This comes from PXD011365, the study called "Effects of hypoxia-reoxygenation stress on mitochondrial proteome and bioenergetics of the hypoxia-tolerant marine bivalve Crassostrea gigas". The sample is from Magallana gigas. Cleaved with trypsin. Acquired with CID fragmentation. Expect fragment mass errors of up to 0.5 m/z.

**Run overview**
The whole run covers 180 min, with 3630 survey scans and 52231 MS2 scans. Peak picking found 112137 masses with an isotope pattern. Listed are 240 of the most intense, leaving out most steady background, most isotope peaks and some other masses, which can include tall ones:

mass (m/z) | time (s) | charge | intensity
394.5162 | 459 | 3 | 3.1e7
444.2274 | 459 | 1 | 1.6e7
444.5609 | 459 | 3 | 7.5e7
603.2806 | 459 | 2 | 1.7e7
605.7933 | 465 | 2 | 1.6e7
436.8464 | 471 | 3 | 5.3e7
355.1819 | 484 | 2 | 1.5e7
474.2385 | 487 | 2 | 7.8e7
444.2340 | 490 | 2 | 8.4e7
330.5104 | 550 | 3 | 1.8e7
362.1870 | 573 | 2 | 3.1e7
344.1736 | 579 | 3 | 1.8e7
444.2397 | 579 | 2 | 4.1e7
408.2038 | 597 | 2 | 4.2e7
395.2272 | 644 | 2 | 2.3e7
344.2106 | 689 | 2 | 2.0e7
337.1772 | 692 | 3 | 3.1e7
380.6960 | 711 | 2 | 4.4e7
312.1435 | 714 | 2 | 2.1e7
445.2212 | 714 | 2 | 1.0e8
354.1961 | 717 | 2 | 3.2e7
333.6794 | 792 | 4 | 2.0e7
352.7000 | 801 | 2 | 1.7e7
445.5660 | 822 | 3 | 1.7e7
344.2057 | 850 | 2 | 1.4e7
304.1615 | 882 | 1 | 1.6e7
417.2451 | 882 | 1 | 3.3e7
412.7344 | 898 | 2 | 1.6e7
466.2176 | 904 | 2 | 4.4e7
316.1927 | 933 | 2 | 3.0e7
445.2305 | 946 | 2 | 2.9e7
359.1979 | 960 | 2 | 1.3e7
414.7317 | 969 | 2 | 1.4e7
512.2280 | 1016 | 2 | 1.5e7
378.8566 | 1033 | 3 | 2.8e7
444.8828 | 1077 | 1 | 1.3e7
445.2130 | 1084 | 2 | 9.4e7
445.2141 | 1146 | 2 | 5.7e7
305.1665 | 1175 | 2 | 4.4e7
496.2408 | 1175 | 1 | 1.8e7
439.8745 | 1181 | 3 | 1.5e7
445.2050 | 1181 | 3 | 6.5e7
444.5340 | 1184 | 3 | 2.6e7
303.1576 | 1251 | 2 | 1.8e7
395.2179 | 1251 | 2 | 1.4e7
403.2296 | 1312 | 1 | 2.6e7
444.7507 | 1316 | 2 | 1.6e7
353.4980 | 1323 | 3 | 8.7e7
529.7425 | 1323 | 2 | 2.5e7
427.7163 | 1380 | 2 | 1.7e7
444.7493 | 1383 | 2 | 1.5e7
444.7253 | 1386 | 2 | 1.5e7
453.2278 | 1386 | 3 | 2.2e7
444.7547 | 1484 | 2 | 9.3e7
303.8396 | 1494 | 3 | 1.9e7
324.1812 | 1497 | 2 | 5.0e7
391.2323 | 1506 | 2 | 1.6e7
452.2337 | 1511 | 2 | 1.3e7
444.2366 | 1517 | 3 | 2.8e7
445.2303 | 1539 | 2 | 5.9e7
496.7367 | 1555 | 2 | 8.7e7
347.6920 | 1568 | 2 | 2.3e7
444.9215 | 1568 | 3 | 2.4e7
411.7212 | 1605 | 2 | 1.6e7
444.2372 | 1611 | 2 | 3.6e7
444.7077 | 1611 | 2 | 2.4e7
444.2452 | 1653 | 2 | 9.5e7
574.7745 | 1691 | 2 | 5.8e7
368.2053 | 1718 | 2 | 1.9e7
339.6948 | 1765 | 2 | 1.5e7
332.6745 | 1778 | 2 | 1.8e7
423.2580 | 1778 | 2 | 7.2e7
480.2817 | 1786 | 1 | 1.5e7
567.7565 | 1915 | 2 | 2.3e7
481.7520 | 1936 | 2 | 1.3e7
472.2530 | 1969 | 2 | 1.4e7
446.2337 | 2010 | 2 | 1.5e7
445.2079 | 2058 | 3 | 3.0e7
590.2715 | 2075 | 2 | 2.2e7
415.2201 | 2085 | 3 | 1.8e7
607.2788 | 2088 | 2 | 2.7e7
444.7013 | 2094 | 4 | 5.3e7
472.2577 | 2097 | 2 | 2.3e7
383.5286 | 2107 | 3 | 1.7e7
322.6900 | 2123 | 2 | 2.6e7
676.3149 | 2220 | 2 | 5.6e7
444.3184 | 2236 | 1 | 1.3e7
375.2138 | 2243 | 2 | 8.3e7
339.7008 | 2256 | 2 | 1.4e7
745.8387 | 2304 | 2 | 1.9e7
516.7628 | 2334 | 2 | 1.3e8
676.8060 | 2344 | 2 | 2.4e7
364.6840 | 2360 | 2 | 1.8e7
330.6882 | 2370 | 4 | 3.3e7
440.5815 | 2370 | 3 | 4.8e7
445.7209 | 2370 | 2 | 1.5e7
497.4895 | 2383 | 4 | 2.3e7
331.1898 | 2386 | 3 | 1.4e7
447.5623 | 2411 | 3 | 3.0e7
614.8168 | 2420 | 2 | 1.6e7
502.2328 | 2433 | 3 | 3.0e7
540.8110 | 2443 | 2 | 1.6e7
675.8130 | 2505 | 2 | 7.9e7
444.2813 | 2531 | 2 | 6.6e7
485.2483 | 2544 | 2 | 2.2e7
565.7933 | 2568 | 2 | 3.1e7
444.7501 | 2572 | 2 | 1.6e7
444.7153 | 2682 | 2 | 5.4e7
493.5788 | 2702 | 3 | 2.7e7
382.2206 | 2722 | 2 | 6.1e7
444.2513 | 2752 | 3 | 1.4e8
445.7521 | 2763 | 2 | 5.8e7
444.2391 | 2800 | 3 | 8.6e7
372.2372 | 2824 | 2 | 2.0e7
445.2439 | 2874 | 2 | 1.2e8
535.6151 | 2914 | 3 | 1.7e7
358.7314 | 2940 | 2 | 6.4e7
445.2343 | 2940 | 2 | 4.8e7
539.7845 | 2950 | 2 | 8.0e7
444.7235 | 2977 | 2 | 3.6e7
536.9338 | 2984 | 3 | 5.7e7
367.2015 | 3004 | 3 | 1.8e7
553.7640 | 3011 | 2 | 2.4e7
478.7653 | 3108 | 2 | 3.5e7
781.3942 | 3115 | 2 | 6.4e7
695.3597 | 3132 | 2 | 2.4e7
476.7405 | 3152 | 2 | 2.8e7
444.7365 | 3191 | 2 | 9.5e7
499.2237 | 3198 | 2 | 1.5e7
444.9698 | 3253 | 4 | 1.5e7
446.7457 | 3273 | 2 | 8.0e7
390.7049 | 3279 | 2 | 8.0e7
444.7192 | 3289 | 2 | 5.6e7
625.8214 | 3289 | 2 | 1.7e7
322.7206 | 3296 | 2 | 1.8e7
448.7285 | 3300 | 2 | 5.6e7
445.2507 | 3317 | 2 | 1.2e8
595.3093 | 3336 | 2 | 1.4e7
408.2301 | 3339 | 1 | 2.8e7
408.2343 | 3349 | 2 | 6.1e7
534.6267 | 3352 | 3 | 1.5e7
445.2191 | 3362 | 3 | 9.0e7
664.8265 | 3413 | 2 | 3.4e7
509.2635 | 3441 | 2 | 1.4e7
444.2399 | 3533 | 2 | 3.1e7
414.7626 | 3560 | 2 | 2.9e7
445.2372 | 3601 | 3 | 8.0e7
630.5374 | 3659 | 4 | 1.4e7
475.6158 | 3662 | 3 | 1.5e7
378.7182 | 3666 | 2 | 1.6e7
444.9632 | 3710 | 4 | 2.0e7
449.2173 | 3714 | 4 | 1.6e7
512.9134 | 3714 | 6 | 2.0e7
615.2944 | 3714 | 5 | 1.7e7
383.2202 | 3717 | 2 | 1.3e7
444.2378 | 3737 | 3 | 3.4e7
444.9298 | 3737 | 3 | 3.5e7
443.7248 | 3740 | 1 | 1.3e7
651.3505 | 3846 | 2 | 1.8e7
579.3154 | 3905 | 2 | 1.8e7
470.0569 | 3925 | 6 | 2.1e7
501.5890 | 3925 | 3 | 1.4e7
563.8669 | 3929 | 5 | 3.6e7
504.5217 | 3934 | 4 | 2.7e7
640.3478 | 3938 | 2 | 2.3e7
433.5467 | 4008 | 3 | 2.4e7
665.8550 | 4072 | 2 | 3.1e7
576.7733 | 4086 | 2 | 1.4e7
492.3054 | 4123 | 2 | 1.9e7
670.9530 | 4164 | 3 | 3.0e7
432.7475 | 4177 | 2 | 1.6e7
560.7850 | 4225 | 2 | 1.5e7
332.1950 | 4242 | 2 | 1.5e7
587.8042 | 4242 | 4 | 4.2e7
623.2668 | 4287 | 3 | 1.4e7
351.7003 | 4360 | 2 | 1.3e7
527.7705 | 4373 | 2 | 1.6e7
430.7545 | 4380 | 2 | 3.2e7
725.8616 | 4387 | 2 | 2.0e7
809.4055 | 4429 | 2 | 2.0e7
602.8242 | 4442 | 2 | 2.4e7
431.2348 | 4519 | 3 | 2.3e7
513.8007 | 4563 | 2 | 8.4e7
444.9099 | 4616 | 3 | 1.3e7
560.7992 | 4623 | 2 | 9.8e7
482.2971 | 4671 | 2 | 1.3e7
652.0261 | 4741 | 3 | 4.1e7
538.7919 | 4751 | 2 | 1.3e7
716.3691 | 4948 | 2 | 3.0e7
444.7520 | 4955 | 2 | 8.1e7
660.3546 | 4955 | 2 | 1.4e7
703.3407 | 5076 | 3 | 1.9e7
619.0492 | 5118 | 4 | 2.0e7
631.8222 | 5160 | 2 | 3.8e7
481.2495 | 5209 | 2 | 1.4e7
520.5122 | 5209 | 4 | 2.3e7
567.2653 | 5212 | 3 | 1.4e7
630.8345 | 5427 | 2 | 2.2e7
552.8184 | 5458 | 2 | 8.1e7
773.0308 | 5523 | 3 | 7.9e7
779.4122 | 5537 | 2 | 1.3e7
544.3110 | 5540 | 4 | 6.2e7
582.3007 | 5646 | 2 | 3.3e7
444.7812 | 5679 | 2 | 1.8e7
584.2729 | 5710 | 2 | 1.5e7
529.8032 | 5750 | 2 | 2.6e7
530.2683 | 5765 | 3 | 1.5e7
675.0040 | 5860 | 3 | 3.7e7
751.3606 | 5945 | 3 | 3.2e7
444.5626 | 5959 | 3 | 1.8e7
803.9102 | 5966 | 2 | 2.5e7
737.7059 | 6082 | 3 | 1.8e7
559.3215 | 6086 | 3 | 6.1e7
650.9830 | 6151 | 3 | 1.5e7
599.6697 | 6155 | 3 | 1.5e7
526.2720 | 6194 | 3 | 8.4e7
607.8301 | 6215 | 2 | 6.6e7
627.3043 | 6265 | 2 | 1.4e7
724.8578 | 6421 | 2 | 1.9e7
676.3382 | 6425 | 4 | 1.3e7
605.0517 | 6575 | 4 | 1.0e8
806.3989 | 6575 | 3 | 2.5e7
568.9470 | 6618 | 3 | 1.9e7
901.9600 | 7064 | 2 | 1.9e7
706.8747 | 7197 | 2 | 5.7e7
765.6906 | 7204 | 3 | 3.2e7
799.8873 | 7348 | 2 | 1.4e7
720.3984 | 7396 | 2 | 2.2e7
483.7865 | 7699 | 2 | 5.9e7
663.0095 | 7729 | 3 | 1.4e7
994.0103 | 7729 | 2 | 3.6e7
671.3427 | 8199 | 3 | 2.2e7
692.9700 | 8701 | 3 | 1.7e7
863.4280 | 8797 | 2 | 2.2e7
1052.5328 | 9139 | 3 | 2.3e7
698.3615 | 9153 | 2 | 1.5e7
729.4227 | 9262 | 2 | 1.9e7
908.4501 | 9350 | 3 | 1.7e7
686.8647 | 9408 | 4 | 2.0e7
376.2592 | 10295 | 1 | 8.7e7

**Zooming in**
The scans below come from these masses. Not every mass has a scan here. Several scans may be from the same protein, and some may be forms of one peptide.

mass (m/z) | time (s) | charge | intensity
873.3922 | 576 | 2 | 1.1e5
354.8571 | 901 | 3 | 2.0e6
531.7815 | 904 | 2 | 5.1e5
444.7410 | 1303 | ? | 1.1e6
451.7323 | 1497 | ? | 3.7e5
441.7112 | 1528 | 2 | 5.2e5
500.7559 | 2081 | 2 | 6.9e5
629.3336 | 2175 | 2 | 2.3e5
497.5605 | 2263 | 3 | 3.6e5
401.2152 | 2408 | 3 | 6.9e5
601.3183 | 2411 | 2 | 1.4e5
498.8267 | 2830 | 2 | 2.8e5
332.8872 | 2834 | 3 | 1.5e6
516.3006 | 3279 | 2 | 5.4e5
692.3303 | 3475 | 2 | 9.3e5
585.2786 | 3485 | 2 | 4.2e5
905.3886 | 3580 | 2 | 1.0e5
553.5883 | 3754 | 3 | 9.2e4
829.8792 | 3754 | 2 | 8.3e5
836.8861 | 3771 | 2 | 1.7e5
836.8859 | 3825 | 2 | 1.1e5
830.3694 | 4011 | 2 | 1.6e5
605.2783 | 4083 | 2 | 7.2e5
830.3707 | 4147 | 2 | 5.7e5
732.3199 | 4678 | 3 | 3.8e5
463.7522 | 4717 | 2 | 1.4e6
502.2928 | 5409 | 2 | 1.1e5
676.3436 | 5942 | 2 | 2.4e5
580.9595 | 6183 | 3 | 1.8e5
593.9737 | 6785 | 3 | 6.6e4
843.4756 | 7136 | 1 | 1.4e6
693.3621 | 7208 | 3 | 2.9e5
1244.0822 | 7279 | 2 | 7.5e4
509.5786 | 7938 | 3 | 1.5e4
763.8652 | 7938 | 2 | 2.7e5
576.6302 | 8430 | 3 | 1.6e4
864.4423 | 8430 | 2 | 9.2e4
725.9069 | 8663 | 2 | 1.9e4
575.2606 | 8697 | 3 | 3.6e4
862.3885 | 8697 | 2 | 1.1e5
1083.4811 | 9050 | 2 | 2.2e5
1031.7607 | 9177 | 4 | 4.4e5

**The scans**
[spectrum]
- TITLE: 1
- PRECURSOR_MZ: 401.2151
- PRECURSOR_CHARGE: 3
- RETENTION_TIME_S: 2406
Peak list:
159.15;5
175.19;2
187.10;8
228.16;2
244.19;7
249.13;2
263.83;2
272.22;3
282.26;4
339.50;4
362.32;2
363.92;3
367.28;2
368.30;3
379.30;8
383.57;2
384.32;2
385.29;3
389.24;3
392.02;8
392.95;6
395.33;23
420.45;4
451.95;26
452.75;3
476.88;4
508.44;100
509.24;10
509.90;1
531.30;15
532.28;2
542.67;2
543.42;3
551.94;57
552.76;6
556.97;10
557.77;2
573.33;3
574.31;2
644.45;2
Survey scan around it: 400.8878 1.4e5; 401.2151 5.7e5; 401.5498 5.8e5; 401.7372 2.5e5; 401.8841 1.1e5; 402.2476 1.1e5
Interpreted peaks:
| m/z | ion |
|---|---|
| 175.19 | y1 |
| 451.95 | y7(2+) |
| 508.44 | y8(2+) |
| 551.94 | y9(2+) |
| 187.10 | b2 |
| 282.26 | b3-H2O |
| 159.15 | a2 |
Best match: VSILYAHENR (confident)

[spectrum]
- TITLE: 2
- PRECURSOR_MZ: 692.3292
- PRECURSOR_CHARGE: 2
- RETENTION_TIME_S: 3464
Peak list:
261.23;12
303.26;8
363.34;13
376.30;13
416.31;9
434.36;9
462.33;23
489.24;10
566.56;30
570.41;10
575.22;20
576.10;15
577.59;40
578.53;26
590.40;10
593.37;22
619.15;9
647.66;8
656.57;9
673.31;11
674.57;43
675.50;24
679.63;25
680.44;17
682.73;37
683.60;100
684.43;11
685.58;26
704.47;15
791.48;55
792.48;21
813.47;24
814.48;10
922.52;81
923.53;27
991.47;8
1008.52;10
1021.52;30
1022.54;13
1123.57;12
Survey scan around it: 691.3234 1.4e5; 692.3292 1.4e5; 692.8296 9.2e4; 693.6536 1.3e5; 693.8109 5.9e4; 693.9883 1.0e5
Interpreted peaks:
| m/z | ion |
|---|---|
| 261.23 | y2 |
| 376.30 | y3 |
| 489.24 | y4 |
| 590.40 | y5 |
| 704.47 | y6 |
| 791.48 | y7 |
| 922.52 | y8 |
| 1021.52 | y9 |
| 619.15 | y11(2+) |
| 363.34 | b3 |
| 462.33 | b4 |
| 593.37 | b5 |
| 680.44 | b6 |
| 1008.52 | b9 |
| 1123.57 | b10 |
| 991.47 | b9-NH3 |
| 434.36 | a4 |
| 575.22 | b5-H2O or y10(2+) |
| 683.60 | precursor-H2O(2+) |
| 792.48 | y7 M+1 |
| 923.53 | y8 M+1 |
| 1022.54 | y9 M+1 |
Best match: FSQVMSNTLDNK (confident)

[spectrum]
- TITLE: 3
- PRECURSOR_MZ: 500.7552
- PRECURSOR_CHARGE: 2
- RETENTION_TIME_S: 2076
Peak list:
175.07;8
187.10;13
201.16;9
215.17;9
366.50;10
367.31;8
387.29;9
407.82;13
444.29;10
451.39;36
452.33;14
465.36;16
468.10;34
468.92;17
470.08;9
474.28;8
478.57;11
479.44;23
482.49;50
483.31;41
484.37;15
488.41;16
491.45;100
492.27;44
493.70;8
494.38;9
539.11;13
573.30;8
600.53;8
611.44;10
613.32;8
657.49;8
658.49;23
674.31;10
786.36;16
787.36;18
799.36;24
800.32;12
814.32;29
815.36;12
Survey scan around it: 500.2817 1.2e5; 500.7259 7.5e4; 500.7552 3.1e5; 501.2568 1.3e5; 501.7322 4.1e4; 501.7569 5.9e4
Interpreted peaks: none
Best match: not identified

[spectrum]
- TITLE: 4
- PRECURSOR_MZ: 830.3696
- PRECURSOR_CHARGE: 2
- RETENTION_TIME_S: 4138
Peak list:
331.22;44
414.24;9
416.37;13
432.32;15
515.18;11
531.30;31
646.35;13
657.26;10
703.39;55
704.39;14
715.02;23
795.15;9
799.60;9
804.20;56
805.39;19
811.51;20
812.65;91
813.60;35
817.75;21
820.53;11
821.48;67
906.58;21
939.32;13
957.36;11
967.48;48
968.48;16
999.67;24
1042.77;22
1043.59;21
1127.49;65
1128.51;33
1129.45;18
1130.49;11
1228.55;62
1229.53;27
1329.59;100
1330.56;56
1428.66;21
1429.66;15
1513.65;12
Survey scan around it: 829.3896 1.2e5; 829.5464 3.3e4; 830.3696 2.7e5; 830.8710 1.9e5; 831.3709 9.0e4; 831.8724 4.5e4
Interpreted peaks:
| m/z | ion |
|---|---|
| 416.37 | y4 |
| 531.30 | y5 |
| 646.35 | y6 |
| 703.39 | y7 |
| 967.48 | y9 |
| 1127.49 | y10 |
| 1228.55 | y11 |
| 1329.59 | y12 |
| 1428.66 | y13 |
| 715.02 | y13(2+) |
| 331.22 | b3 |
| 432.32 | b4 |
| 957.36 | b8 |
| 1129.45 | b10 |
| 1513.65 | b14 |
| 414.24 | b4-H2O |
| 515.18 | b5-H2O |
| 939.32 | b8-H2O |
| 821.48 | precursor-H2O(2+) |
| 704.39 | y7 M+1 |
| 968.48 | y9 M+1 |
| 1128.51 | y10 M+1 |
| 1130.49 | b10 M+1 |
| 1229.53 | y11 M+1 |
| 1330.56 | y12 M+1 |
| 1429.66 | y13 M+1 |
Best match: C[+57.0215]AVTTC[+57.0215]YTGDN[+0.9840]GVLK (confident)

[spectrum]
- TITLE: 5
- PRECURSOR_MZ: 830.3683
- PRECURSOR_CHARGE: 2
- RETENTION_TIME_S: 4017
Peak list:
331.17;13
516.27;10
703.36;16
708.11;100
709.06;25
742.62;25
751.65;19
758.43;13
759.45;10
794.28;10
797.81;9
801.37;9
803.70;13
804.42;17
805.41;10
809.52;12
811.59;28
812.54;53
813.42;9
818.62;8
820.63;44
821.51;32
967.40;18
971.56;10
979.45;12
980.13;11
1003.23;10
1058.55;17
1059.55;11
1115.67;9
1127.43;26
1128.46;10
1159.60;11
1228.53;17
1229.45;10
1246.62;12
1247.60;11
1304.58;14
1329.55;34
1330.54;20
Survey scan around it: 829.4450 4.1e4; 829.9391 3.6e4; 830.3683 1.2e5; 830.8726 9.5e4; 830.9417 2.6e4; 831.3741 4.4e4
Same precursor as scan 4, but 2 min earlier. Recurring here: that scan's b3, y7, y9, y10, y11 and y12.
Interpreted peaks:
| m/z | ion |
|---|---|
| 703.36 | y7 |
| 804.42 | y8 |
| 967.40 | y9 |
| 1127.43 | y10 |
| 1228.53 | y11 |
| 1329.55 | y12 |
| 331.17 | b3 |
| 805.41 | y8 M+1 |
| 1128.46 | y10 M+1 |
| 1229.45 | y11 M+1 |
| 1330.54 | y12 M+1 |
Best match: C[+57.0215]AVTTC[+57.0215]YTGDN[+0.9840]GVLK (leaning)

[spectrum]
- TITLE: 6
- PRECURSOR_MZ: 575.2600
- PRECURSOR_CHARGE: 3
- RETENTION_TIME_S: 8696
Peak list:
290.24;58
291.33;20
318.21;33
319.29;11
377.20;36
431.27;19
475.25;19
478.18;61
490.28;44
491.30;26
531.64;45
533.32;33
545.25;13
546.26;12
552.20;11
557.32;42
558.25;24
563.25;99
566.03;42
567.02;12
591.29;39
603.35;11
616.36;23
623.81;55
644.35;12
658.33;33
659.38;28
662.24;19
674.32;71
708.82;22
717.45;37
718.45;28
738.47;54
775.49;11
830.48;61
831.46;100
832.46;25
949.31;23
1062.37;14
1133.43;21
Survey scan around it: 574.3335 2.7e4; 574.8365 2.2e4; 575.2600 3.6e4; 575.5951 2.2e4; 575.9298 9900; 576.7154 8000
Interpreted peaks:
| m/z | ion |
|---|---|
| 290.24 | y2 |
| 377.20 | y3 |
| 478.18 | y4 |
| 591.29 | y5 |
| 662.24 | y6 |
| 949.31 | b8 |
| 1062.37 | b9 |
| 531.64 | b9(2+) |
| 1133.43 | b10 |
| 623.81 | b11(2+) |
| 674.32 | b12(2+) |
| 644.35 | y6-H2O |
| 616.36 | y11-H2O(2+) |
| 708.82 | b13-H2O(2+) |
| 318.21 | a3 |
| 475.25 | b8(2+) or b4 |
| 775.49 | y7 or b14(2+) |
Best match: DDDETEMIIALTSDR (confident)

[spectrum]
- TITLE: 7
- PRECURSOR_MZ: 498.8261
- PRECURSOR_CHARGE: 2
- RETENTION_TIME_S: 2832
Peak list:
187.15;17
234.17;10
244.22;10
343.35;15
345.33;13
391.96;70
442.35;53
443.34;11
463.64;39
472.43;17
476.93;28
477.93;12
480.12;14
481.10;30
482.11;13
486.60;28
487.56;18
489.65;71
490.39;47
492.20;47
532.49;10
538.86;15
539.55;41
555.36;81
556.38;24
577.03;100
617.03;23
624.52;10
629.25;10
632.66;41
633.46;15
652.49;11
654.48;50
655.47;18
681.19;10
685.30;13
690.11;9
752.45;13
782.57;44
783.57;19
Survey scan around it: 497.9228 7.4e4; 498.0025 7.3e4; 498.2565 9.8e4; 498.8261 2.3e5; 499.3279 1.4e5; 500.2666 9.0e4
Interpreted peaks:
| m/z | ion |
|---|---|
| 345.33 | y3 |
| 555.36 | y5 |
| 654.48 | y6 |
| 782.57 | y7 |
| 391.96 | y7(2+) |
| 343.35 | b3 |
| 442.35 | b4 |
| 539.55 | b5 |
| 652.49 | b6 |
| 187.15 | a2 |
| 624.52 | a6 |
| 489.65 | precursor-H2O(2+) |
| 443.34 | b4 M+1 |
| 556.38 | y5 M+1 |
| 655.47 | y6 M+1 |
| 783.57 | y7 M+1 |
Best match: TLKVPLPTK (confident)

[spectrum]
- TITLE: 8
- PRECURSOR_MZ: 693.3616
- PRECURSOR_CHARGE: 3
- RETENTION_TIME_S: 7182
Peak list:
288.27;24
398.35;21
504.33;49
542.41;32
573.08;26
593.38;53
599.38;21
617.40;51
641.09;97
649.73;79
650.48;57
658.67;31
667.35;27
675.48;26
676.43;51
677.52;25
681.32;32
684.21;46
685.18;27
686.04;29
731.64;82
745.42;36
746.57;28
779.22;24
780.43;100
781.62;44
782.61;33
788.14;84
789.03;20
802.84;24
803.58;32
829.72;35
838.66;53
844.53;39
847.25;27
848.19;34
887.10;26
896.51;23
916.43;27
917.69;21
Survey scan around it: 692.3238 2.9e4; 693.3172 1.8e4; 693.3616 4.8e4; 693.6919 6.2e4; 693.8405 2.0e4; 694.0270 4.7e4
Interpreted peaks:
| m/z | ion |
|---|---|
| 288.27 | y2 |
| 504.33 | y4 |
| 617.40 | y5 |
| 780.43 | y6 |
| 398.35 | b3 |
| 916.43 | b7 |
| 593.38 | b10(2+) |
| 649.73 | b11(2+) |
| 731.64 | b12(2+) |
| 788.14 | b13(2+) |
| 838.66 | b14(2+) |
| 599.38 | y5-H2O |
| 573.08 | y10-H2O(2+) |
| 779.22 | b13-H2O(2+) |
| 887.10 | b15-H2O(2+) |
| 781.62 | y6 M+1 |
Best match: LFHYPEEPATLYLTDLR (fairly confident)

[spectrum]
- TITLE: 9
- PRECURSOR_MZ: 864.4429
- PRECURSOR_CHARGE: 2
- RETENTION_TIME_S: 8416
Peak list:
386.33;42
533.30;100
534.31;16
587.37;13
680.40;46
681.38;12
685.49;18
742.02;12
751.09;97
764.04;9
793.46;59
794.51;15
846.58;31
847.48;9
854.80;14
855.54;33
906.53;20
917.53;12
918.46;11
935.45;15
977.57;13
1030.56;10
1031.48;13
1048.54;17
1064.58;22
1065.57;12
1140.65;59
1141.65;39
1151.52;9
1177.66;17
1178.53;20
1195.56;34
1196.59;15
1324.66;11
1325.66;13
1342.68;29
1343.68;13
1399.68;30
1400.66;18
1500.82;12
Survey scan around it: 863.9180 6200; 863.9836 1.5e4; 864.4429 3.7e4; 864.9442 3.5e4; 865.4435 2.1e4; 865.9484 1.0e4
Interpreted peaks:
| m/z | ion |
|---|---|
| 386.33 | y3 |
| 533.30 | y4 |
| 680.40 | y5 |
| 793.46 | y6 |
| 906.53 | y7 |
| 977.57 | y8 |
| 1064.58 | y9 |
| 1399.68 | y12 |
| 1500.82 | y13 |
| 751.09 | y13(2+) |
| 935.45 | b9 |
| 1048.54 | b10 |
| 1195.56 | b11 |
| 1342.68 | b12 |
| 742.02 | y13-H2O(2+) |
| 917.53 | b9-H2O |
| 1030.56 | b10-H2O |
| 1031.48 | b10-NH3 |
| 1177.66 | b11-H2O |
| 1178.53 | b11-NH3 |
| 1324.66 | b12-H2O |
| 1325.66 | b12-NH3 |
| 855.54 | precursor-H2O(2+) |
| 534.31 | y4 M+1 |
| 681.38 | y5 M+1 |
| 794.51 | y6 M+1 |
| 1065.57 | y9 M+1 |
| 1196.59 | b11 M+1 |
| 1343.68 | b12 M+1 |
| 1400.66 | y12 M+1 |
Best match: NLTN[+0.9840]GYSAILFFPNR (fairly confident)

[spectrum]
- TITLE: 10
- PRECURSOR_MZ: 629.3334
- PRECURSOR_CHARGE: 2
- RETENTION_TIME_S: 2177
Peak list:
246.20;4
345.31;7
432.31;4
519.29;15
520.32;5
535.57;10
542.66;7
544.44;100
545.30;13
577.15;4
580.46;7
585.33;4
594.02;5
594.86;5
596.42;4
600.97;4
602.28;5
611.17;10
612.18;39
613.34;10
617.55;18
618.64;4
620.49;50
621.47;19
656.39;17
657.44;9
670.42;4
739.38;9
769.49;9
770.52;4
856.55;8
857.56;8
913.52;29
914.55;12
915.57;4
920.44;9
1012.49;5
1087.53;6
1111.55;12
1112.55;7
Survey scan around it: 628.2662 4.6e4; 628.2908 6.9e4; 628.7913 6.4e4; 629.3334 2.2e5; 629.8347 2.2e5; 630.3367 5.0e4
Interpreted peaks:
| m/z | ion |
|---|---|
| 246.20 | y2 |
| 345.31 | y3 |
| 432.31 | y4 |
| 519.29 | y5 |
| 656.39 | y6 |
| 769.49 | y7 |
| 856.55 | y8 |
| 913.52 | y9 |
| 1087.53 | y10 |
| 544.44 | y10(2+) |
| 600.97 | y11(2+) |
| 602.28 | b6 |
| 739.38 | b7 |
| 1012.49 | b10 |
| 1111.55 | b11 |
| 585.33 | b6-NH3 |
| 620.49 | precursor-H2O(2+) |
| 520.32 | y5 M+1 |
| 657.44 | y6 M+1 |
| 770.52 | y7 M+1 |
| 914.55 | y9 M+1 |
| 1112.55 | b11 M+1 |
Best match: GLC[+71.0371]GSIHSSVVK (leaning)

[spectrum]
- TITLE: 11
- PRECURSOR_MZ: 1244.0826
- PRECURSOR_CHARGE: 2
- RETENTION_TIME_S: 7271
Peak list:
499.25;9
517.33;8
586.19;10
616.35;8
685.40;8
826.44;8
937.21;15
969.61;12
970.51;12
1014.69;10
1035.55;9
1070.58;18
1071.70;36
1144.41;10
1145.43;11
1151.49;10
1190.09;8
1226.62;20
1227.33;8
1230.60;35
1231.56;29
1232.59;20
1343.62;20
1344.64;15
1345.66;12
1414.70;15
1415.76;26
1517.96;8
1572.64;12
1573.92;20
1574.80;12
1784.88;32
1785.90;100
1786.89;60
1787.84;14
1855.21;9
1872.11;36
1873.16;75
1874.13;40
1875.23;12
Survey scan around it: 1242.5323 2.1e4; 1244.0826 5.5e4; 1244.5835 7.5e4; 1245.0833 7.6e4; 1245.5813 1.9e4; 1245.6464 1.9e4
Interpreted peaks:
| m/z | ion |
|---|---|
| 969.61 | y8 |
| 1070.58 | y9 |
| 1230.60 | y10 |
| 1343.62 | y11 |
| 1414.70 | y12 |
| 1572.64 | y14 |
| 1784.88 | y16 |
| 1872.11 | y17 |
| 1014.69 | y19(2+) |
| 517.33 | b5 |
| 616.35 | b6 |
| 499.25 | b5-H2O |
| 685.40 | b7-H2O |
| 1231.56 | y10 M+1 |
| 1344.64 | y11 M+1 |
Best match: VSC[+57.0215]LGVSPDGTALC[+57.0215]TGSWDYTLK (confident)

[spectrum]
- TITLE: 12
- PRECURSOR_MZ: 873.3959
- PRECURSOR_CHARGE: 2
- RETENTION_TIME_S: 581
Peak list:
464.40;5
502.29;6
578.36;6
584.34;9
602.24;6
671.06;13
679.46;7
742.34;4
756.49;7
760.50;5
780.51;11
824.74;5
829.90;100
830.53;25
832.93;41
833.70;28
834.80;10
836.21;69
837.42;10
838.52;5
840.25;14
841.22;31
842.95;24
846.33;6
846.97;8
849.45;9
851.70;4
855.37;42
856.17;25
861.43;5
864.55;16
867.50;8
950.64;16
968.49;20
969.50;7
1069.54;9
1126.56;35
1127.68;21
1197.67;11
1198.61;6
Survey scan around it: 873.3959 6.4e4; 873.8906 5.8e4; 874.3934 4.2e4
Interpreted peaks:
| m/z | ion |
|---|---|
| 464.40 | y4 |
| 578.36 | y5 |
| 679.46 | y6 |
| 780.51 | y7 |
| 867.50 | y8 |
| 968.49 | y9 |
| 1069.54 | y10 |
| 1126.56 | y11 |
| 1197.67 | y12 |
| 829.90 | y17(2+) |
| 849.45 | y8-H2O |
| 756.49 | y16-H2O(2+) |
| 602.24 | b7-H2O |
| 760.50 | b9-H2O |
| 861.43 | b10-H2O |
| 864.55 | precursor-H2O(2+) |
| 969.50 | y9 M+1 |
| 1127.68 | y11 M+1 |
| 1198.61 | y12 M+1 |
Best match: SEGSSTAGTTSTTNTTSR (confident)

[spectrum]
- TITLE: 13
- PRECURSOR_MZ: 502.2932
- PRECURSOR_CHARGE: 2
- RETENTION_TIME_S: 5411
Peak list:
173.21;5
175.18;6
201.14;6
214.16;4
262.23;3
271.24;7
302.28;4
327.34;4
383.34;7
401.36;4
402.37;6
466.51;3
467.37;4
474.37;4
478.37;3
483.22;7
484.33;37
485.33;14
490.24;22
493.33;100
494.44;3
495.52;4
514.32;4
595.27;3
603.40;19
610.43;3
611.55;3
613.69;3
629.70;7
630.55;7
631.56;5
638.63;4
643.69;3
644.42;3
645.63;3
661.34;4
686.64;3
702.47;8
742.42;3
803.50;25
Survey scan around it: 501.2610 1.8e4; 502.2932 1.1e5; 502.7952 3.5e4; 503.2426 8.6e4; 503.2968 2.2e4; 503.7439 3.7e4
Interpreted peaks:
| m/z | ion |
|---|---|
| 175.18 | y1 |
| 262.23 | y2 |
| 490.24 | y4 |
| 603.40 | y5 |
| 702.47 | y6 |
| 803.50 | y7 |
| 402.37 | y7(2+) |
| 201.14 | b2 |
| 401.36 | b4 |
| 514.32 | b5 |
| 742.42 | b7 |
| 383.34 | b4-H2O |
| 173.21 | a2 |
| 493.33 | precursor-H2O(2+) |
Best match: SLTVLDLSR (confident)

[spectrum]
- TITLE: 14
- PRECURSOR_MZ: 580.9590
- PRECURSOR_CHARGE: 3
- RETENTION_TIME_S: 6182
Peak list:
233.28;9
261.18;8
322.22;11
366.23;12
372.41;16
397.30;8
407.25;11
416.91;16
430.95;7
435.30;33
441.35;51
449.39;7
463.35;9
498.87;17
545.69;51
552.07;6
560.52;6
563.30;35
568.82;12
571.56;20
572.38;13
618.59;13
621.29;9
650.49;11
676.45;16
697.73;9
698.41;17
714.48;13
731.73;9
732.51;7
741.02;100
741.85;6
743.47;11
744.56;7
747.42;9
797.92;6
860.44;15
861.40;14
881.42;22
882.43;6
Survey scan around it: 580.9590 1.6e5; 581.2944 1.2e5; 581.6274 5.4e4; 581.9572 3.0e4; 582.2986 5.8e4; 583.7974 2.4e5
Interpreted peaks:
| m/z | ion |
|---|---|
| 621.29 | y5 |
| 881.42 | y7 |
| 441.35 | y7(2+) |
| 676.45 | y11(2+) |
| 741.02 | y12(2+) |
| 261.18 | b2 |
| 747.42 | b6 |
| 860.44 | b7 |
| 430.95 | b7(2+) |
| 233.28 | a2 |
| 882.43 | y7 M+1 |
Best match: FLEDNKIPYDSLMR (fairly confident)

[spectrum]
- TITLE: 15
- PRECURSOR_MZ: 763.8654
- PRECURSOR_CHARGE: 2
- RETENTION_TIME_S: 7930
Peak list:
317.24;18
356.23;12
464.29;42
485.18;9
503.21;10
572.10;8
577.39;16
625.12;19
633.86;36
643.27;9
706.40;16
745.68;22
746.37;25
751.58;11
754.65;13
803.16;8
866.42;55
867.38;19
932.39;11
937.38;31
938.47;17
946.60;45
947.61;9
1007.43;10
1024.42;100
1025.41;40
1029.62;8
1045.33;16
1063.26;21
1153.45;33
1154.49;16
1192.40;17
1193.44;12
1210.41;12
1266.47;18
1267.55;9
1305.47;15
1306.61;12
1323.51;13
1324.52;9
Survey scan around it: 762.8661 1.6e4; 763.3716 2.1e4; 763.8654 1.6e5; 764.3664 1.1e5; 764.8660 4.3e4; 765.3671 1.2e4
Interpreted peaks:
| m/z | ion |
|---|---|
| 317.24 | y3 |
| 464.29 | y4 |
| 577.39 | y5 |
| 706.40 | y6 |
| 866.42 | y7 |
| 937.38 | y8 |
| 1024.42 | y9 |
| 1153.45 | y10 |
| 1266.47 | y11 |
| 633.86 | y11(2+) |
| 503.21 | b4 |
| 1063.26 | b9 |
| 1210.41 | b10 |
| 1323.51 | b11 |
| 1007.43 | y9-NH3 |
| 356.23 | b3-H2O |
| 485.18 | b4-H2O |
| 572.10 | b5-H2O |
| 643.27 | b6-H2O |
| 803.16 | b7-H2O |
| 932.39 | b8-H2O |
| 1045.33 | b9-H2O |
| 1192.40 | b10-H2O |
| 1305.47 | b11-H2O |
| 754.65 | precursor-H2O(2+) |
| 867.38 | y7 M+1 |
| 938.47 | y8 M+1 |
| 1025.41 | y9 M+1 |
| 1154.49 | y10 M+1 |
| 1193.44 | b10-H2O M+1 |
| 1267.55 | y11 M+1 |
| 1306.61 | b11-H2O M+1 |
| 1324.52 | b11 M+1 |
Best match: EMLESAC[+57.0215]ELFLGK (confident)

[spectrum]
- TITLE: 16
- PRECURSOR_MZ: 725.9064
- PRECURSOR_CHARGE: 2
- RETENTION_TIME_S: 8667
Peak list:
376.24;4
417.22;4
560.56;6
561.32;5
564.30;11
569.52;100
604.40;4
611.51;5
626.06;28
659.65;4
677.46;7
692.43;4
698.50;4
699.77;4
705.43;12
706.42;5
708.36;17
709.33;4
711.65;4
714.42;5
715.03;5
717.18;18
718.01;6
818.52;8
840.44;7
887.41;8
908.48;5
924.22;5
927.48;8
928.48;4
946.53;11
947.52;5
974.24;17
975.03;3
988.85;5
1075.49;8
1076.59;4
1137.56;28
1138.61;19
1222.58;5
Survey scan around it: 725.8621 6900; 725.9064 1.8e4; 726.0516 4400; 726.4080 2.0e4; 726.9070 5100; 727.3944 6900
Interpreted peaks:
| m/z | ion |
|---|---|
| 417.22 | y3 |
| 564.30 | y4 |
| 677.46 | y5 |
| 840.44 | y6 |
| 927.48 | y7 |
| 1137.56 | y9 |
| 569.52 | y9(2+) |
| 626.06 | y10(2+) |
| 611.51 | b6 |
| 887.41 | b8 |
| 717.18 | precursor-H2O(2+) |
| 928.48 | y7 M+1 |
| 1138.61 | y9 M+1 |
Best match: SLLPLSYIFQNR (confident)

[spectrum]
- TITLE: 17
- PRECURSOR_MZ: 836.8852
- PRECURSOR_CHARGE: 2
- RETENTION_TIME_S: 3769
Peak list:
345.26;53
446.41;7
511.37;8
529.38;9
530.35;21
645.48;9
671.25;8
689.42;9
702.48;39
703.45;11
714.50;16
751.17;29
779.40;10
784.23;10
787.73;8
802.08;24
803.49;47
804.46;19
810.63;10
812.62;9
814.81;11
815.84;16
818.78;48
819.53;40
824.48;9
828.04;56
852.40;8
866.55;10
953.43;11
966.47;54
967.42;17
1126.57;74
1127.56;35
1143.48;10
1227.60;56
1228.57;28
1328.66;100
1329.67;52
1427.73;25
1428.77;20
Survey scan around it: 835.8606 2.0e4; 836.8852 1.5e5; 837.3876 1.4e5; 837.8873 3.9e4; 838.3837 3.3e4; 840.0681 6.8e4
Interpreted peaks:
| m/z | ion |
|---|---|
| 530.35 | y5 |
| 645.48 | y6 |
| 702.48 | y7 |
| 803.49 | y8 |
| 966.47 | y9 |
| 1126.57 | y10 |
| 1227.60 | y11 |
| 1328.66 | y12 |
| 1427.73 | y13 |
| 714.50 | y13(2+) |
| 345.26 | b3 |
| 446.41 | b4 |
| 1143.48 | b10 |
| 529.38 | b5-H2O |
| 689.42 | b6-H2O |
| 852.40 | b7-H2O |
| 953.43 | b8-H2O |
| 828.04 | precursor-H2O(2+) |
| 703.45 | y7 M+1 |
| 804.46 | y8 M+1 |
| 967.42 | y9 M+1 |
| 1127.56 | y10 M+1 |
| 1228.57 | y11 M+1 |
| 1329.67 | y12 M+1 |
| 1428.77 | y13 M+1 |
Best match: C[+71.0371]AVTTC[+57.0215]YTGDNGVLK (leaning)

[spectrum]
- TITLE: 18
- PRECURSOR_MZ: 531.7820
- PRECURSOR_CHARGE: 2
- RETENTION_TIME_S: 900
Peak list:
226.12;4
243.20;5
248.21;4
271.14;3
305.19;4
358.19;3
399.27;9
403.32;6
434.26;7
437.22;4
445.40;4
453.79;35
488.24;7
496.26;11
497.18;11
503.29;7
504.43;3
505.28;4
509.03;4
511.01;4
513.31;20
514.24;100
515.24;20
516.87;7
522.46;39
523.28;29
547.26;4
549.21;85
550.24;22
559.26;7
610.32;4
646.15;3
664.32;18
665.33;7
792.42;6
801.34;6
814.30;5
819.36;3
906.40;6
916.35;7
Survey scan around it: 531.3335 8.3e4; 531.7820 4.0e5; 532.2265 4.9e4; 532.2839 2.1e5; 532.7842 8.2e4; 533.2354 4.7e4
Interpreted peaks:
| m/z | ion |
|---|---|
| 549.21 | y5 |
| 664.32 | y6 |
| 792.42 | y7 |
| 906.40 | y8 |
| 453.79 | y8(2+) |
| 503.29 | y9(2+) |
| 271.14 | b3 |
| 399.27 | b4 |
| 514.24 | b5 |
| 916.35 | b9 |
| 434.26 | y4-H2O |
| 496.26 | b5-H2O |
| 243.20 | a3 |
| 522.46 | precursor-H2O(2+) |
| 515.24 | b5 M+1 |
| 550.24 | y5 M+1 |
| 665.33 | y6 M+1 |
Best match: GVNKDPSFAK (confident)

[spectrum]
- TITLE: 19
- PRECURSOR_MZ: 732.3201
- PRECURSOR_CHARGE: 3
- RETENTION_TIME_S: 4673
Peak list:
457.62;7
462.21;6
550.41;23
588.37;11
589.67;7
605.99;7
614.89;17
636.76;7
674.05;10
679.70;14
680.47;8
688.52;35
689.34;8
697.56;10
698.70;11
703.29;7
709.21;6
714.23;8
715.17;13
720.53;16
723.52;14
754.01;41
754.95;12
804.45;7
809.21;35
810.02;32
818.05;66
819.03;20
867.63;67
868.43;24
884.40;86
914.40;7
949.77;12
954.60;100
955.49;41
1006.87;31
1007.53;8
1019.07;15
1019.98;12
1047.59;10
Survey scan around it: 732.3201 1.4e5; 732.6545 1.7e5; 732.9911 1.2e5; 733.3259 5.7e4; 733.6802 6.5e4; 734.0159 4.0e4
Interpreted peaks:
| m/z | ion |
|---|---|
| 588.37 | y5 |
| 550.41 | y10(2+) |
| 614.89 | y11(2+) |
| 688.52 | y12(2+) |
| 754.01 | y13(2+) |
| 818.05 | y14(2+) |
| 867.63 | y15(2+) |
| 954.60 | y16(2+) |
| 1019.07 | y17(2+) |
| 1047.59 | y18(2+) |
| 698.70 | y18(3+) |
| 462.21 | b4 |
| 804.45 | b14(2+) |
| 605.99 | y11-H2O(2+) |
Best match: TGEC[+71.0371]VQMFEGHDSDINSVR (fairly confident)

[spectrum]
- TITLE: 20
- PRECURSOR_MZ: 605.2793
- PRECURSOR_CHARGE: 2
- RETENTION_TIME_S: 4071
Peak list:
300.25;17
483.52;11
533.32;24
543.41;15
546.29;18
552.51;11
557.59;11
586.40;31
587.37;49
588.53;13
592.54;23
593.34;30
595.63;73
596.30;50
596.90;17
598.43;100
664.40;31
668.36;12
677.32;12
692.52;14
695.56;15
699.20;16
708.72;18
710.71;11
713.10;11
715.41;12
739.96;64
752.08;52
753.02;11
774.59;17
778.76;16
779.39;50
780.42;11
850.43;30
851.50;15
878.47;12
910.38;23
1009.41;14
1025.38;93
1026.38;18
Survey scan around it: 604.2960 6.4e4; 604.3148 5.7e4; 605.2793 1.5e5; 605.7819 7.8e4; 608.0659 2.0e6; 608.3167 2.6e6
Interpreted peaks:
| m/z | ion |
|---|---|
| 533.32 | y5 |
| 664.40 | y6 |
| 779.39 | y7 |
| 910.38 | y8 |
| 1025.38 | y9 |
| 300.25 | b3 |
| 546.29 | b5 |
| 677.32 | b6 |
| 596.30 | precursor-H2O(2+) |
| 780.42 | y7 M+1 |
| 1026.38 | y9 M+1 |
Best match: LADMDMGEVTK (confident)

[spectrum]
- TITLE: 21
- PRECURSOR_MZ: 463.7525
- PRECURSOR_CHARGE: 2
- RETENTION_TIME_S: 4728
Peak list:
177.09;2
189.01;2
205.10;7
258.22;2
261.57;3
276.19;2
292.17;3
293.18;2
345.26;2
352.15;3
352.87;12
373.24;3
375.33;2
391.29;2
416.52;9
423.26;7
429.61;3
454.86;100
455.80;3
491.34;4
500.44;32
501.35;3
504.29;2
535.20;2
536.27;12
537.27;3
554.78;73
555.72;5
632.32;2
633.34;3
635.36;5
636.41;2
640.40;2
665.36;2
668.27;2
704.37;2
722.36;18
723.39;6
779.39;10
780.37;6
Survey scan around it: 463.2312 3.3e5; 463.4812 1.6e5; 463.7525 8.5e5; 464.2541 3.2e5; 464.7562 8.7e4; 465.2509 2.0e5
Interpreted peaks:
| m/z | ion |
|---|---|
| 276.19 | y2 |
| 423.26 | y3 |
| 536.27 | y4 |
| 635.36 | y5 |
| 292.17 | b2 |
| 504.29 | b4 |
| 780.37 | b6 |
| 633.34 | b5-H2O |
| 454.86 | precursor-H2O(2+) |
| 537.27 | y4 M+1 |
| 636.41 | y5 M+1 |
Best match: YQVLFEK (confident)

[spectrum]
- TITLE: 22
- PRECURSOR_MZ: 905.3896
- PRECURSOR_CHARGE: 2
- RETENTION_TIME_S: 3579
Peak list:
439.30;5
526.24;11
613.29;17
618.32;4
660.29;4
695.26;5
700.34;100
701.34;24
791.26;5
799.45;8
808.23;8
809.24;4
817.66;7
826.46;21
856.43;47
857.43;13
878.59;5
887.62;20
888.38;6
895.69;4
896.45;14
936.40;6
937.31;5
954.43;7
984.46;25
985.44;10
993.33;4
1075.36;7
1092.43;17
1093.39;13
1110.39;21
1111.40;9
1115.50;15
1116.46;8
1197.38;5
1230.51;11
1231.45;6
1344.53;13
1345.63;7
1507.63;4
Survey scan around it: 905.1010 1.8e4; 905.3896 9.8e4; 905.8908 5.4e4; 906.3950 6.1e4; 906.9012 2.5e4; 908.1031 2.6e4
Interpreted peaks:
| m/z | ion |
|---|---|
| 439.30 | y3 |
| 526.24 | y4 |
| 613.29 | y5 |
| 700.34 | y6 |
| 799.45 | y7 |
| 856.43 | y8 |
| 984.46 | y9 |
| 1115.50 | y10 |
| 1230.51 | y11 |
| 1344.53 | y12 |
| 1507.63 | y13 |
| 826.46 | y15(2+) |
| 695.26 | b7 |
| 954.43 | b9 |
| 1110.39 | b11 |
| 1197.38 | b12 |
| 808.23 | b8-H2O |
| 936.40 | b9-H2O |
| 993.33 | b10-H2O |
| 1092.43 | b11-H2O |
| 896.45 | precursor-H2O(2+) |
| 701.34 | y6 M+1 |
| 857.43 | y8 M+1 |
| 985.44 | y9 M+1 |
| 1111.40 | b11 M+1 |
| 1116.46 | y10 M+1 |
| 1231.45 | y11 M+1 |
| 1345.63 | y12 M+1 |
Best match: SAGSYNDMQGVSSSYTR (confident)

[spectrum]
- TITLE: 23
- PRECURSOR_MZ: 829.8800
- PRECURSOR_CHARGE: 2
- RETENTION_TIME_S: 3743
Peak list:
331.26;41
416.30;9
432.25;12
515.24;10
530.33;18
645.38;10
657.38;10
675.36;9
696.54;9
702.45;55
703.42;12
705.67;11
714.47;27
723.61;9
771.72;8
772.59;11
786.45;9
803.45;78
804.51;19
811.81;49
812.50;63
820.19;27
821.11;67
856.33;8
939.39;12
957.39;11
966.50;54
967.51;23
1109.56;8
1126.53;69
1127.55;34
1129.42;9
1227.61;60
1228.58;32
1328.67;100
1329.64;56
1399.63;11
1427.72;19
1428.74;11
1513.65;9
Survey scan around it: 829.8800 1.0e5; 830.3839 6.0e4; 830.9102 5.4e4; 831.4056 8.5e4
Relative to scan 4, the neutral mass is about 0.98 Da lighter. The peaks in common include that scan's b3, b4, b8, b10 and y4.
Interpreted peaks:
| m/z | ion |
|---|---|
| 416.30 | y4 |
| 530.33 | y5 |
| 645.38 | y6 |
| 702.45 | y7 |
| 803.45 | y8 |
| 966.50 | y9 |
| 1126.53 | y10 |
| 1227.61 | y11 |
| 1328.67 | y12 |
| 1427.72 | y13 |
| 714.47 | y13(2+) |
| 331.26 | b3 |
| 432.25 | b4 |
| 856.33 | b7 |
| 957.39 | b8 |
| 1129.42 | b10 |
| 1399.63 | b13 |
| 786.45 | y8-NH3 |
| 1109.56 | y10-NH3 |
| 515.24 | b5-H2O |
| 675.36 | b6-H2O |
| 939.39 | b8-H2O |
| 821.11 | precursor-H2O(2+) |
| 703.42 | y7 M+1 |
| 804.51 | y8 M+1 |
| 967.51 | y9 M+1 |
| 1127.55 | y10 M+1 |
| 1228.58 | y11 M+1 |
| 1329.64 | y12 M+1 |
| 1428.74 | y13 M+1 |
Best match: C[+57.0215]AVTTC[+57.0215]YTGDNGVLK (confident)

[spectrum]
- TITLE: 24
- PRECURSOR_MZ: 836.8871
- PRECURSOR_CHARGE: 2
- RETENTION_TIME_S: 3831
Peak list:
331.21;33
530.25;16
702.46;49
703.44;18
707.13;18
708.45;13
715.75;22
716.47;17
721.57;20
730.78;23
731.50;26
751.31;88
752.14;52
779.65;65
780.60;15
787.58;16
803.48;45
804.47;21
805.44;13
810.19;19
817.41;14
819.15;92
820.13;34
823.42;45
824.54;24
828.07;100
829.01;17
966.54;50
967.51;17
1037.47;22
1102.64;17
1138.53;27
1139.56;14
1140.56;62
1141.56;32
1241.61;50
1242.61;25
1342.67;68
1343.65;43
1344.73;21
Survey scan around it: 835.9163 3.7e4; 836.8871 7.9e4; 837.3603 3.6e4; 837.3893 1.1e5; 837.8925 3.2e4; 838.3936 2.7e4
Compared with scan 23, this peptide measures about 14.01 Da heavier. Shared peaks include scan 23's b3, y5, y7, y8 and y9. Moved by the same mass, divided by the ion's charge: that scan's y10 to 1140.56, y11 to 1241.61, y12 to 1342.67, y13(2+) to 721.57.
Interpreted peaks:
| m/z | ion |
|---|---|
| 530.25 | y5 |
| 702.46 | y7 |
| 803.48 | y8 |
| 966.54 | y9 |
| 1140.56 | y10 |
| 1241.61 | y11 |
| 1342.67 | y12 |
| 721.57 | y13(2+) |
| 331.21 | b3 |
| 828.07 | precursor-H2O(2+) |
| 703.44 | y7 M+1 |
| 804.47 | y8 M+1 |
| 967.51 | y9 M+1 |
| 1141.56 | y10 M+1 |
| 1242.61 | y11 M+1 |
| 1343.65 | y12 M+1 |
Best match: C[+57.0215]AVTTC[+71.0371]YTGDNGVLK (fairly confident)

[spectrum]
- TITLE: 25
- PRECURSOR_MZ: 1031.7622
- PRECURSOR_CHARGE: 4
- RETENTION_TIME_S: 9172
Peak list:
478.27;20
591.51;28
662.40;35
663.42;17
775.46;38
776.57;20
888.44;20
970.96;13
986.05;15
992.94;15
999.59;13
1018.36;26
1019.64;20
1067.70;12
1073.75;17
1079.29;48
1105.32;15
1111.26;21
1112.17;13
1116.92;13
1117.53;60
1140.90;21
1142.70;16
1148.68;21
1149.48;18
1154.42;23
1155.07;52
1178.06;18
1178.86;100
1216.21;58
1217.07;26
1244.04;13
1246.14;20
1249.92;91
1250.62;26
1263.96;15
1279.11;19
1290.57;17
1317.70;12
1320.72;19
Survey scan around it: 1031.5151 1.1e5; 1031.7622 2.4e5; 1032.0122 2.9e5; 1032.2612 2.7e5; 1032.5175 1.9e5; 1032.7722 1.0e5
Against scan 6, this peptide measures about 2400.26 Da heavier. The peaks in common include that scan's y4, y5 and y6.
Interpreted peaks:
| m/z | ion |
|---|---|
| 478.27 | y4 |
| 591.51 | y5 |
| 662.40 | y6 |
| 775.46 | y7 |
| 888.44 | y8 |
| 1019.64 | y9 |
| 1148.68 | y10 |
| 1320.72 | y23(2+) |
| 992.94 | b27(3+) |
| 1117.53 | b30(3+) |
| 1155.07 | b31(3+) |
| 1178.86 | b32(3+) |
| 1279.11 | b35(3+) |
| 1317.70 | b36(3+) |
| 663.42 | y6 M+1 |
| 776.57 | y7 M+1 |
| 1149.48 | y10 M+1 |
Best match: ELKPAKPYGEQATALTKN[+0.9840]LSMKDDDETEMIIALTSDR (tentative)

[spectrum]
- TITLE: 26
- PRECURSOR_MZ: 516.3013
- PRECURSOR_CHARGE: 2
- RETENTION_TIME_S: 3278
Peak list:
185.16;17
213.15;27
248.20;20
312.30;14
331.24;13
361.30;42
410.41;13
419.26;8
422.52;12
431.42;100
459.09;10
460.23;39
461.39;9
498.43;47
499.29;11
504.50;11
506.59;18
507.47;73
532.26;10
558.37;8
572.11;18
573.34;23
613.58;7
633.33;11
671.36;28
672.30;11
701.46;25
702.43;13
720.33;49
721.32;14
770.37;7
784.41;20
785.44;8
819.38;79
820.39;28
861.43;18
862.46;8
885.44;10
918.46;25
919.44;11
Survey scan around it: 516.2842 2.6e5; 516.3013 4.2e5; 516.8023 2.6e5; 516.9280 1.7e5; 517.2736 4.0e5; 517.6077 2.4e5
Interpreted peaks:
| m/z | ion |
|---|---|
| 248.20 | y2 |
| 361.30 | y3 |
| 460.23 | y4 |
| 573.34 | y5 |
| 701.46 | y6 |
| 861.43 | y7 |
| 431.42 | y7(2+) |
| 918.46 | y8 |
| 331.24 | b3 |
| 459.09 | b4 |
| 572.11 | b5 |
| 671.36 | b6 |
| 784.41 | b7 |
| 885.44 | b8 |
| 507.47 | precursor-H2O(2+) |
| 461.39 | y4 M+1 |
| 672.30 | b6 M+1 |
| 702.43 | y6 M+1 |
| 785.44 | b7 M+1 |
| 862.46 | y7 M+1 |
| 919.44 | y8 M+1 |
Best match: LGC[+57.0215]QIVLTK (confident)

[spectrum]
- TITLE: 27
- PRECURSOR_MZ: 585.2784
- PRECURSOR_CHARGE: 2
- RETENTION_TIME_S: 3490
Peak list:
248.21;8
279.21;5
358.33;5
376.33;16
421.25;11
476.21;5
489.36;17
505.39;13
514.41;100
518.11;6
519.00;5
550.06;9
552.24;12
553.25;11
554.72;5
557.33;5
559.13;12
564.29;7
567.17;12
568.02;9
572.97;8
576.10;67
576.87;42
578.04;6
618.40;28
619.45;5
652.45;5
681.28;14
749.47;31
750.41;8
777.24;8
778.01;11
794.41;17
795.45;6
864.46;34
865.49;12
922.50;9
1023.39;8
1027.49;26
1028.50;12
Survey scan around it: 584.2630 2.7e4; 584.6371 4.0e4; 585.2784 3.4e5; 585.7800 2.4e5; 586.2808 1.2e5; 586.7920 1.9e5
Interpreted peaks:
| m/z | ion |
|---|---|
| 248.21 | y2 |
| 376.33 | y3 |
| 489.36 | y4 |
| 618.40 | y5 |
| 749.47 | y6 |
| 864.46 | y7 |
| 1027.49 | y8 |
| 514.41 | y8(2+) |
| 550.06 | y9(2+) |
| 421.25 | b4 |
| 552.24 | b5 |
| 681.28 | b6 |
| 794.41 | b7 |
| 922.50 | b8 |
| 1023.39 | b9 |
| 358.33 | y3-H2O |
| 505.39 | y8-H2O(2+) |
| 576.10 | precursor-H2O(2+) |
| 619.45 | y5 M+1 |
| 750.41 | y6 M+1 |
| 795.45 | b7 M+1 |
| 865.49 | y7 M+1 |
| 1028.50 | y8 M+1 |
Best match: AAYDMEIQTK (confident)

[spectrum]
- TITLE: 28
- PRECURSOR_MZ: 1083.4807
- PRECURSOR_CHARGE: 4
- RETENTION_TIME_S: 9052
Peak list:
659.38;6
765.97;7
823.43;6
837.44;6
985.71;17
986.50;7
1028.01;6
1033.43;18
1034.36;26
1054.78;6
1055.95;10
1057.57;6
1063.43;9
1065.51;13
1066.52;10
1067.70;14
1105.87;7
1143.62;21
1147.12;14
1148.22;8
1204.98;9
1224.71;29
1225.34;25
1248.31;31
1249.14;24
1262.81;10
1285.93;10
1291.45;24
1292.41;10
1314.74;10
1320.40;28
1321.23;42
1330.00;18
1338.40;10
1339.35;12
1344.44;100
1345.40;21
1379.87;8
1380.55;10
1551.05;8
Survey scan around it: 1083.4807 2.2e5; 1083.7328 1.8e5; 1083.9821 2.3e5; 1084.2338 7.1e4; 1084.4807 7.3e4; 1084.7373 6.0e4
Interpreted peaks: none
Best match: unassigned

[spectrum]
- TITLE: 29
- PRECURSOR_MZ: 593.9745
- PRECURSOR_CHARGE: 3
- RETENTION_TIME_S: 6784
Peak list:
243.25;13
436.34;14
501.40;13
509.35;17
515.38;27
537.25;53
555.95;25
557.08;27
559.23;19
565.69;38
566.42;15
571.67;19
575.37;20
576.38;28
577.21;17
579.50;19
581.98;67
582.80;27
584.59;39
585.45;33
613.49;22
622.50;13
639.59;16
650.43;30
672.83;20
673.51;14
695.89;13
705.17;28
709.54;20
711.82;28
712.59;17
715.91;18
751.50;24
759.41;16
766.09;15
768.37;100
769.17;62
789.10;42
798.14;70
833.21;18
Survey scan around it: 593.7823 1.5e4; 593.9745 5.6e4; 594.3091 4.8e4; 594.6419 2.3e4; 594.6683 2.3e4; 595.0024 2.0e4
Interpreted peaks:
| m/z | ion |
|---|---|
| 436.34 | y3 |
| 537.25 | y4 |
| 650.43 | y5 |
| 751.50 | y6 |
| 639.59 | y10(2+) |
| 705.17 | y11(2+) |
| 798.14 | y13(2+) |
| 243.25 | b3 |
| 515.38 | b9(2+) |
| 565.69 | b10(2+) |
| 622.50 | b11(2+) |
| 672.83 | b12(2+) |
| 613.49 | b11-H2O(2+) |
Best match: NAGEMID[+57.0215]KLTLTFNR (doubtful) or NAGEMIDK[+57.0215]LTLTFNR (doubtful) or NAGEM[+57.0215]IDKLTLTFNR (doubtful)

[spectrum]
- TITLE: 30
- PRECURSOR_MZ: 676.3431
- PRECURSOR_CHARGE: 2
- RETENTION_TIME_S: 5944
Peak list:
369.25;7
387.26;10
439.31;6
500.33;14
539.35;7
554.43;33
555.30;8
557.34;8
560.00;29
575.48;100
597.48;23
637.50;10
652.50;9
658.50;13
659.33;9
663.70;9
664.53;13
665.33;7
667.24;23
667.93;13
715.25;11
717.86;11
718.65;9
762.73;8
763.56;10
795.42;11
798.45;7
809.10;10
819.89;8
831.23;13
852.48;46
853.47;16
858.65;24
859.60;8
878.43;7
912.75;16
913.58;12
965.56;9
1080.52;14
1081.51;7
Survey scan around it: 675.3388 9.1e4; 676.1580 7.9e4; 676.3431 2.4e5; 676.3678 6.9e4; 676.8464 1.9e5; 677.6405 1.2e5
Interpreted peaks:
| m/z | ion |
|---|---|
| 439.31 | y3 |
| 554.43 | y4 |
| 795.42 | y6 |
| 852.48 | y7 |
| 965.56 | y8 |
| 1080.52 | y9 |
| 597.48 | y10(2+) |
| 387.26 | b4 |
| 500.33 | b5 |
| 557.34 | b6 |
| 798.45 | b8 |
| 369.25 | b4-H2O |
| 539.35 | b6-H2O |
| 652.50 | b7-H2O |
| 667.24 | precursor-H2O(2+) |
| 555.30 | y4 M+1 |
| 853.47 | y7 M+1 |
| 1081.51 | y9 M+1 |
Best match: SAIDLGLQDYTR (confident)

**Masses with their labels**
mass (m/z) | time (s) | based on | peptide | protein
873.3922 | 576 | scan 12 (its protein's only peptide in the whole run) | SEGSSTAGTTSTTNTTSR | Uncharacterized protein (A0A8W8IFK9) (rests on one peptide)
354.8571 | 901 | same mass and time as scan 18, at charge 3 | GVNKDPSFAK | Uncharacterized protein (A0A8W8JNA7)
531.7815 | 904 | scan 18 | GVNKDPSFAK | Uncharacterized protein (A0A8W8JNA7)
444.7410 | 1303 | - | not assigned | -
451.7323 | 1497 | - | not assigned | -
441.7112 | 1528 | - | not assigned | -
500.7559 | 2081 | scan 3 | not assigned | -
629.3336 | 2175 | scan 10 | GLC[+71.0371]GSIHSSVVK (uncertain) | F-ATPase gamma subunit (A0A8W8LM86), if the peptide is right
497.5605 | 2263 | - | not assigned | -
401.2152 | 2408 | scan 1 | VSILYAHENR | Guanine nucleotide-binding protein subunit beta-5 (K1RF07)
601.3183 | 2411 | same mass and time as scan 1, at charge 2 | VSILYAHENR | Guanine nucleotide-binding protein subunit beta-5 (K1RF07)
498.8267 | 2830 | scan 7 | TLKVPLPTK | F-ATPase gamma subunit (A0A8W8LM86)
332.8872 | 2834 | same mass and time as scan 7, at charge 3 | TLKVPLPTK | F-ATPase gamma subunit (A0A8W8LM86)
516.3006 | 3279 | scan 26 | LGC[+57.0215]QIVLTK | 2Fe-2S ferredoxin-type domain-containing protein (A0A8W8LWK3)
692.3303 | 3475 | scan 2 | FSQVMSNTLDNK | Small ribosomal subunit protein uS13 (A0A8W8KS21)
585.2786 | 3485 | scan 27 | AAYDMEIQTK | Band 7 domain-containing protein (A0A8W8L6N7)
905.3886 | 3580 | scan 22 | SAGSYNDMQGVSSSYTR | Src substrate cortactin (K1Q3N8)
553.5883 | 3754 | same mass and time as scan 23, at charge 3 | C[+57.0215]AVTTC[+57.0215]YTGDNGVLK | Uncharacterized protein (A0A8W8JNA7)
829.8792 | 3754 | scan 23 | C[+57.0215]AVTTC[+57.0215]YTGDNGVLK | Uncharacterized protein (A0A8W8JNA7)
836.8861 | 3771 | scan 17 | C[+71.0371]AVTTC[+57.0215]YTGDNGVLK (uncertain) | Uncharacterized protein (A0A8W8JNA7), if the peptide is right
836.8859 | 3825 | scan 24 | C[+57.0215]AVTTC[+71.0371]YTGDNGVLK | Uncharacterized protein (A0A8W8JNA7)
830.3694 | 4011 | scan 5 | C[+57.0215]AVTTC[+57.0215]YTGDN[+0.9840]GVLK (uncertain) | Uncharacterized protein (A0A8W8JNA7), if the peptide is right
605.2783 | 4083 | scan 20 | LADMDMGEVTK | Guanine nucleotide-binding protein subunit beta-5 (K1RF07)
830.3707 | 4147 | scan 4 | C[+57.0215]AVTTC[+57.0215]YTGDN[+0.9840]GVLK | Uncharacterized protein (A0A8W8JNA7)
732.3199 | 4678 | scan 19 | TGEC[+71.0371]VQMFEGHDSDINSVR | Guanine nucleotide-binding protein subunit beta-5 (K1RF07)
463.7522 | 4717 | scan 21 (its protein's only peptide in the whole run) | YQVLFEK | Toll-like receptor 6 (K1QLI2) (rests on one peptide)
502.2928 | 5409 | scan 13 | SLTVLDLSR | CARD domain-containing protein (A0A8W8M0A6)
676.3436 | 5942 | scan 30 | SAIDLGLQDYTR | F-ATPase gamma subunit (A0A8W8LM86)
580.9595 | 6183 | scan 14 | FLEDNKIPYDSLMR | JmjC domain-containing protein C2orf60 (K1RRR8)
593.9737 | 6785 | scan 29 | NAGEMID[+57.0215]KLTLTFNR (only a guess) | F-ATPase gamma subunit (A0A8W8LM86), if the peptide is right
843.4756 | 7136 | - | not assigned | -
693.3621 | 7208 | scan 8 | LFHYPEEPATLYLTDLR | Uncharacterized protein (A0A8W8JNA7) (or a close relative)
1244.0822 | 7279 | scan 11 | VSC[+57.0215]LGVSPDGTALC[+57.0215]TGSWDYTLK | Guanine nucleotide-binding protein subunit beta-5 (K1RF07)
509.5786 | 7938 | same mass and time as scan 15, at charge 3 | EMLESAC[+57.0215]ELFLGK | Band 7 domain-containing protein (A0A8W8L6N7)
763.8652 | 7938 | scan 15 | EMLESAC[+57.0215]ELFLGK | Band 7 domain-containing protein (A0A8W8L6N7)
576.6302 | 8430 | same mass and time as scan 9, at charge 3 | NLTN[+0.9840]GYSAILFFPNR | Uncharacterized protein (A0A8W8N770)
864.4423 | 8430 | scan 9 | NLTN[+0.9840]GYSAILFFPNR | Uncharacterized protein (A0A8W8N770)
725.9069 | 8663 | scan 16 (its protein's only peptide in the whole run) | SLLPLSYIFQNR | Trafficking protein particle complex subunit 11 (K1QH15) (rests on one peptide)
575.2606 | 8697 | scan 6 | DDDETEMIIALTSDR | F-ATPase gamma subunit (A0A8W8LM86)
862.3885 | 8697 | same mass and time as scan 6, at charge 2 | DDDETEMIIALTSDR | F-ATPase gamma subunit (A0A8W8LM86)
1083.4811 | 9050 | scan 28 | not assigned | -
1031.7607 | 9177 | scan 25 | ELKPAKPYGEQATALTKN[+0.9840]LSMKDDDETEMIIALTSDR (uncertain) | F-ATPase gamma subunit (A0A8W8LM86), if the peptide is right

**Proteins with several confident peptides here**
- Scans 1, 11, 19 and 20: 4 peptides of Guanine nucleotide-binding protein subunit beta-5 (CGI_10024781, K1RF07, Magallana gigas). These scans cover residues 36-46, 229-247 and 319-351 of its 367 residues.
- Scans 4, 8, 18, 23 and 24: 3 peptides of Uncharacterized protein (A0A8W8JNA7, Magallana gigas). These scans cover residues 59-68, 91-107 and 150-164 of its 271 residues. 1 of the peptides could also come from a close relative. Scans 5 and 17 may belong here too.
- Scans 6, 7 and 30: 3 peptides of F-ATPase gamma subunit (A0A8W8LM86, Magallana gigas). These scans cover residues 78-92, 160-171 and 187-195 of its 317 residues. Scans 10, 25 and 29 may belong here too.
- Scans 15 and 27: 2 peptides of Band 7 domain-containing protein (A0A8W8L6N7, Magallana gigas). These scans cover residues 80-92 and 231-240 of its 436 residues.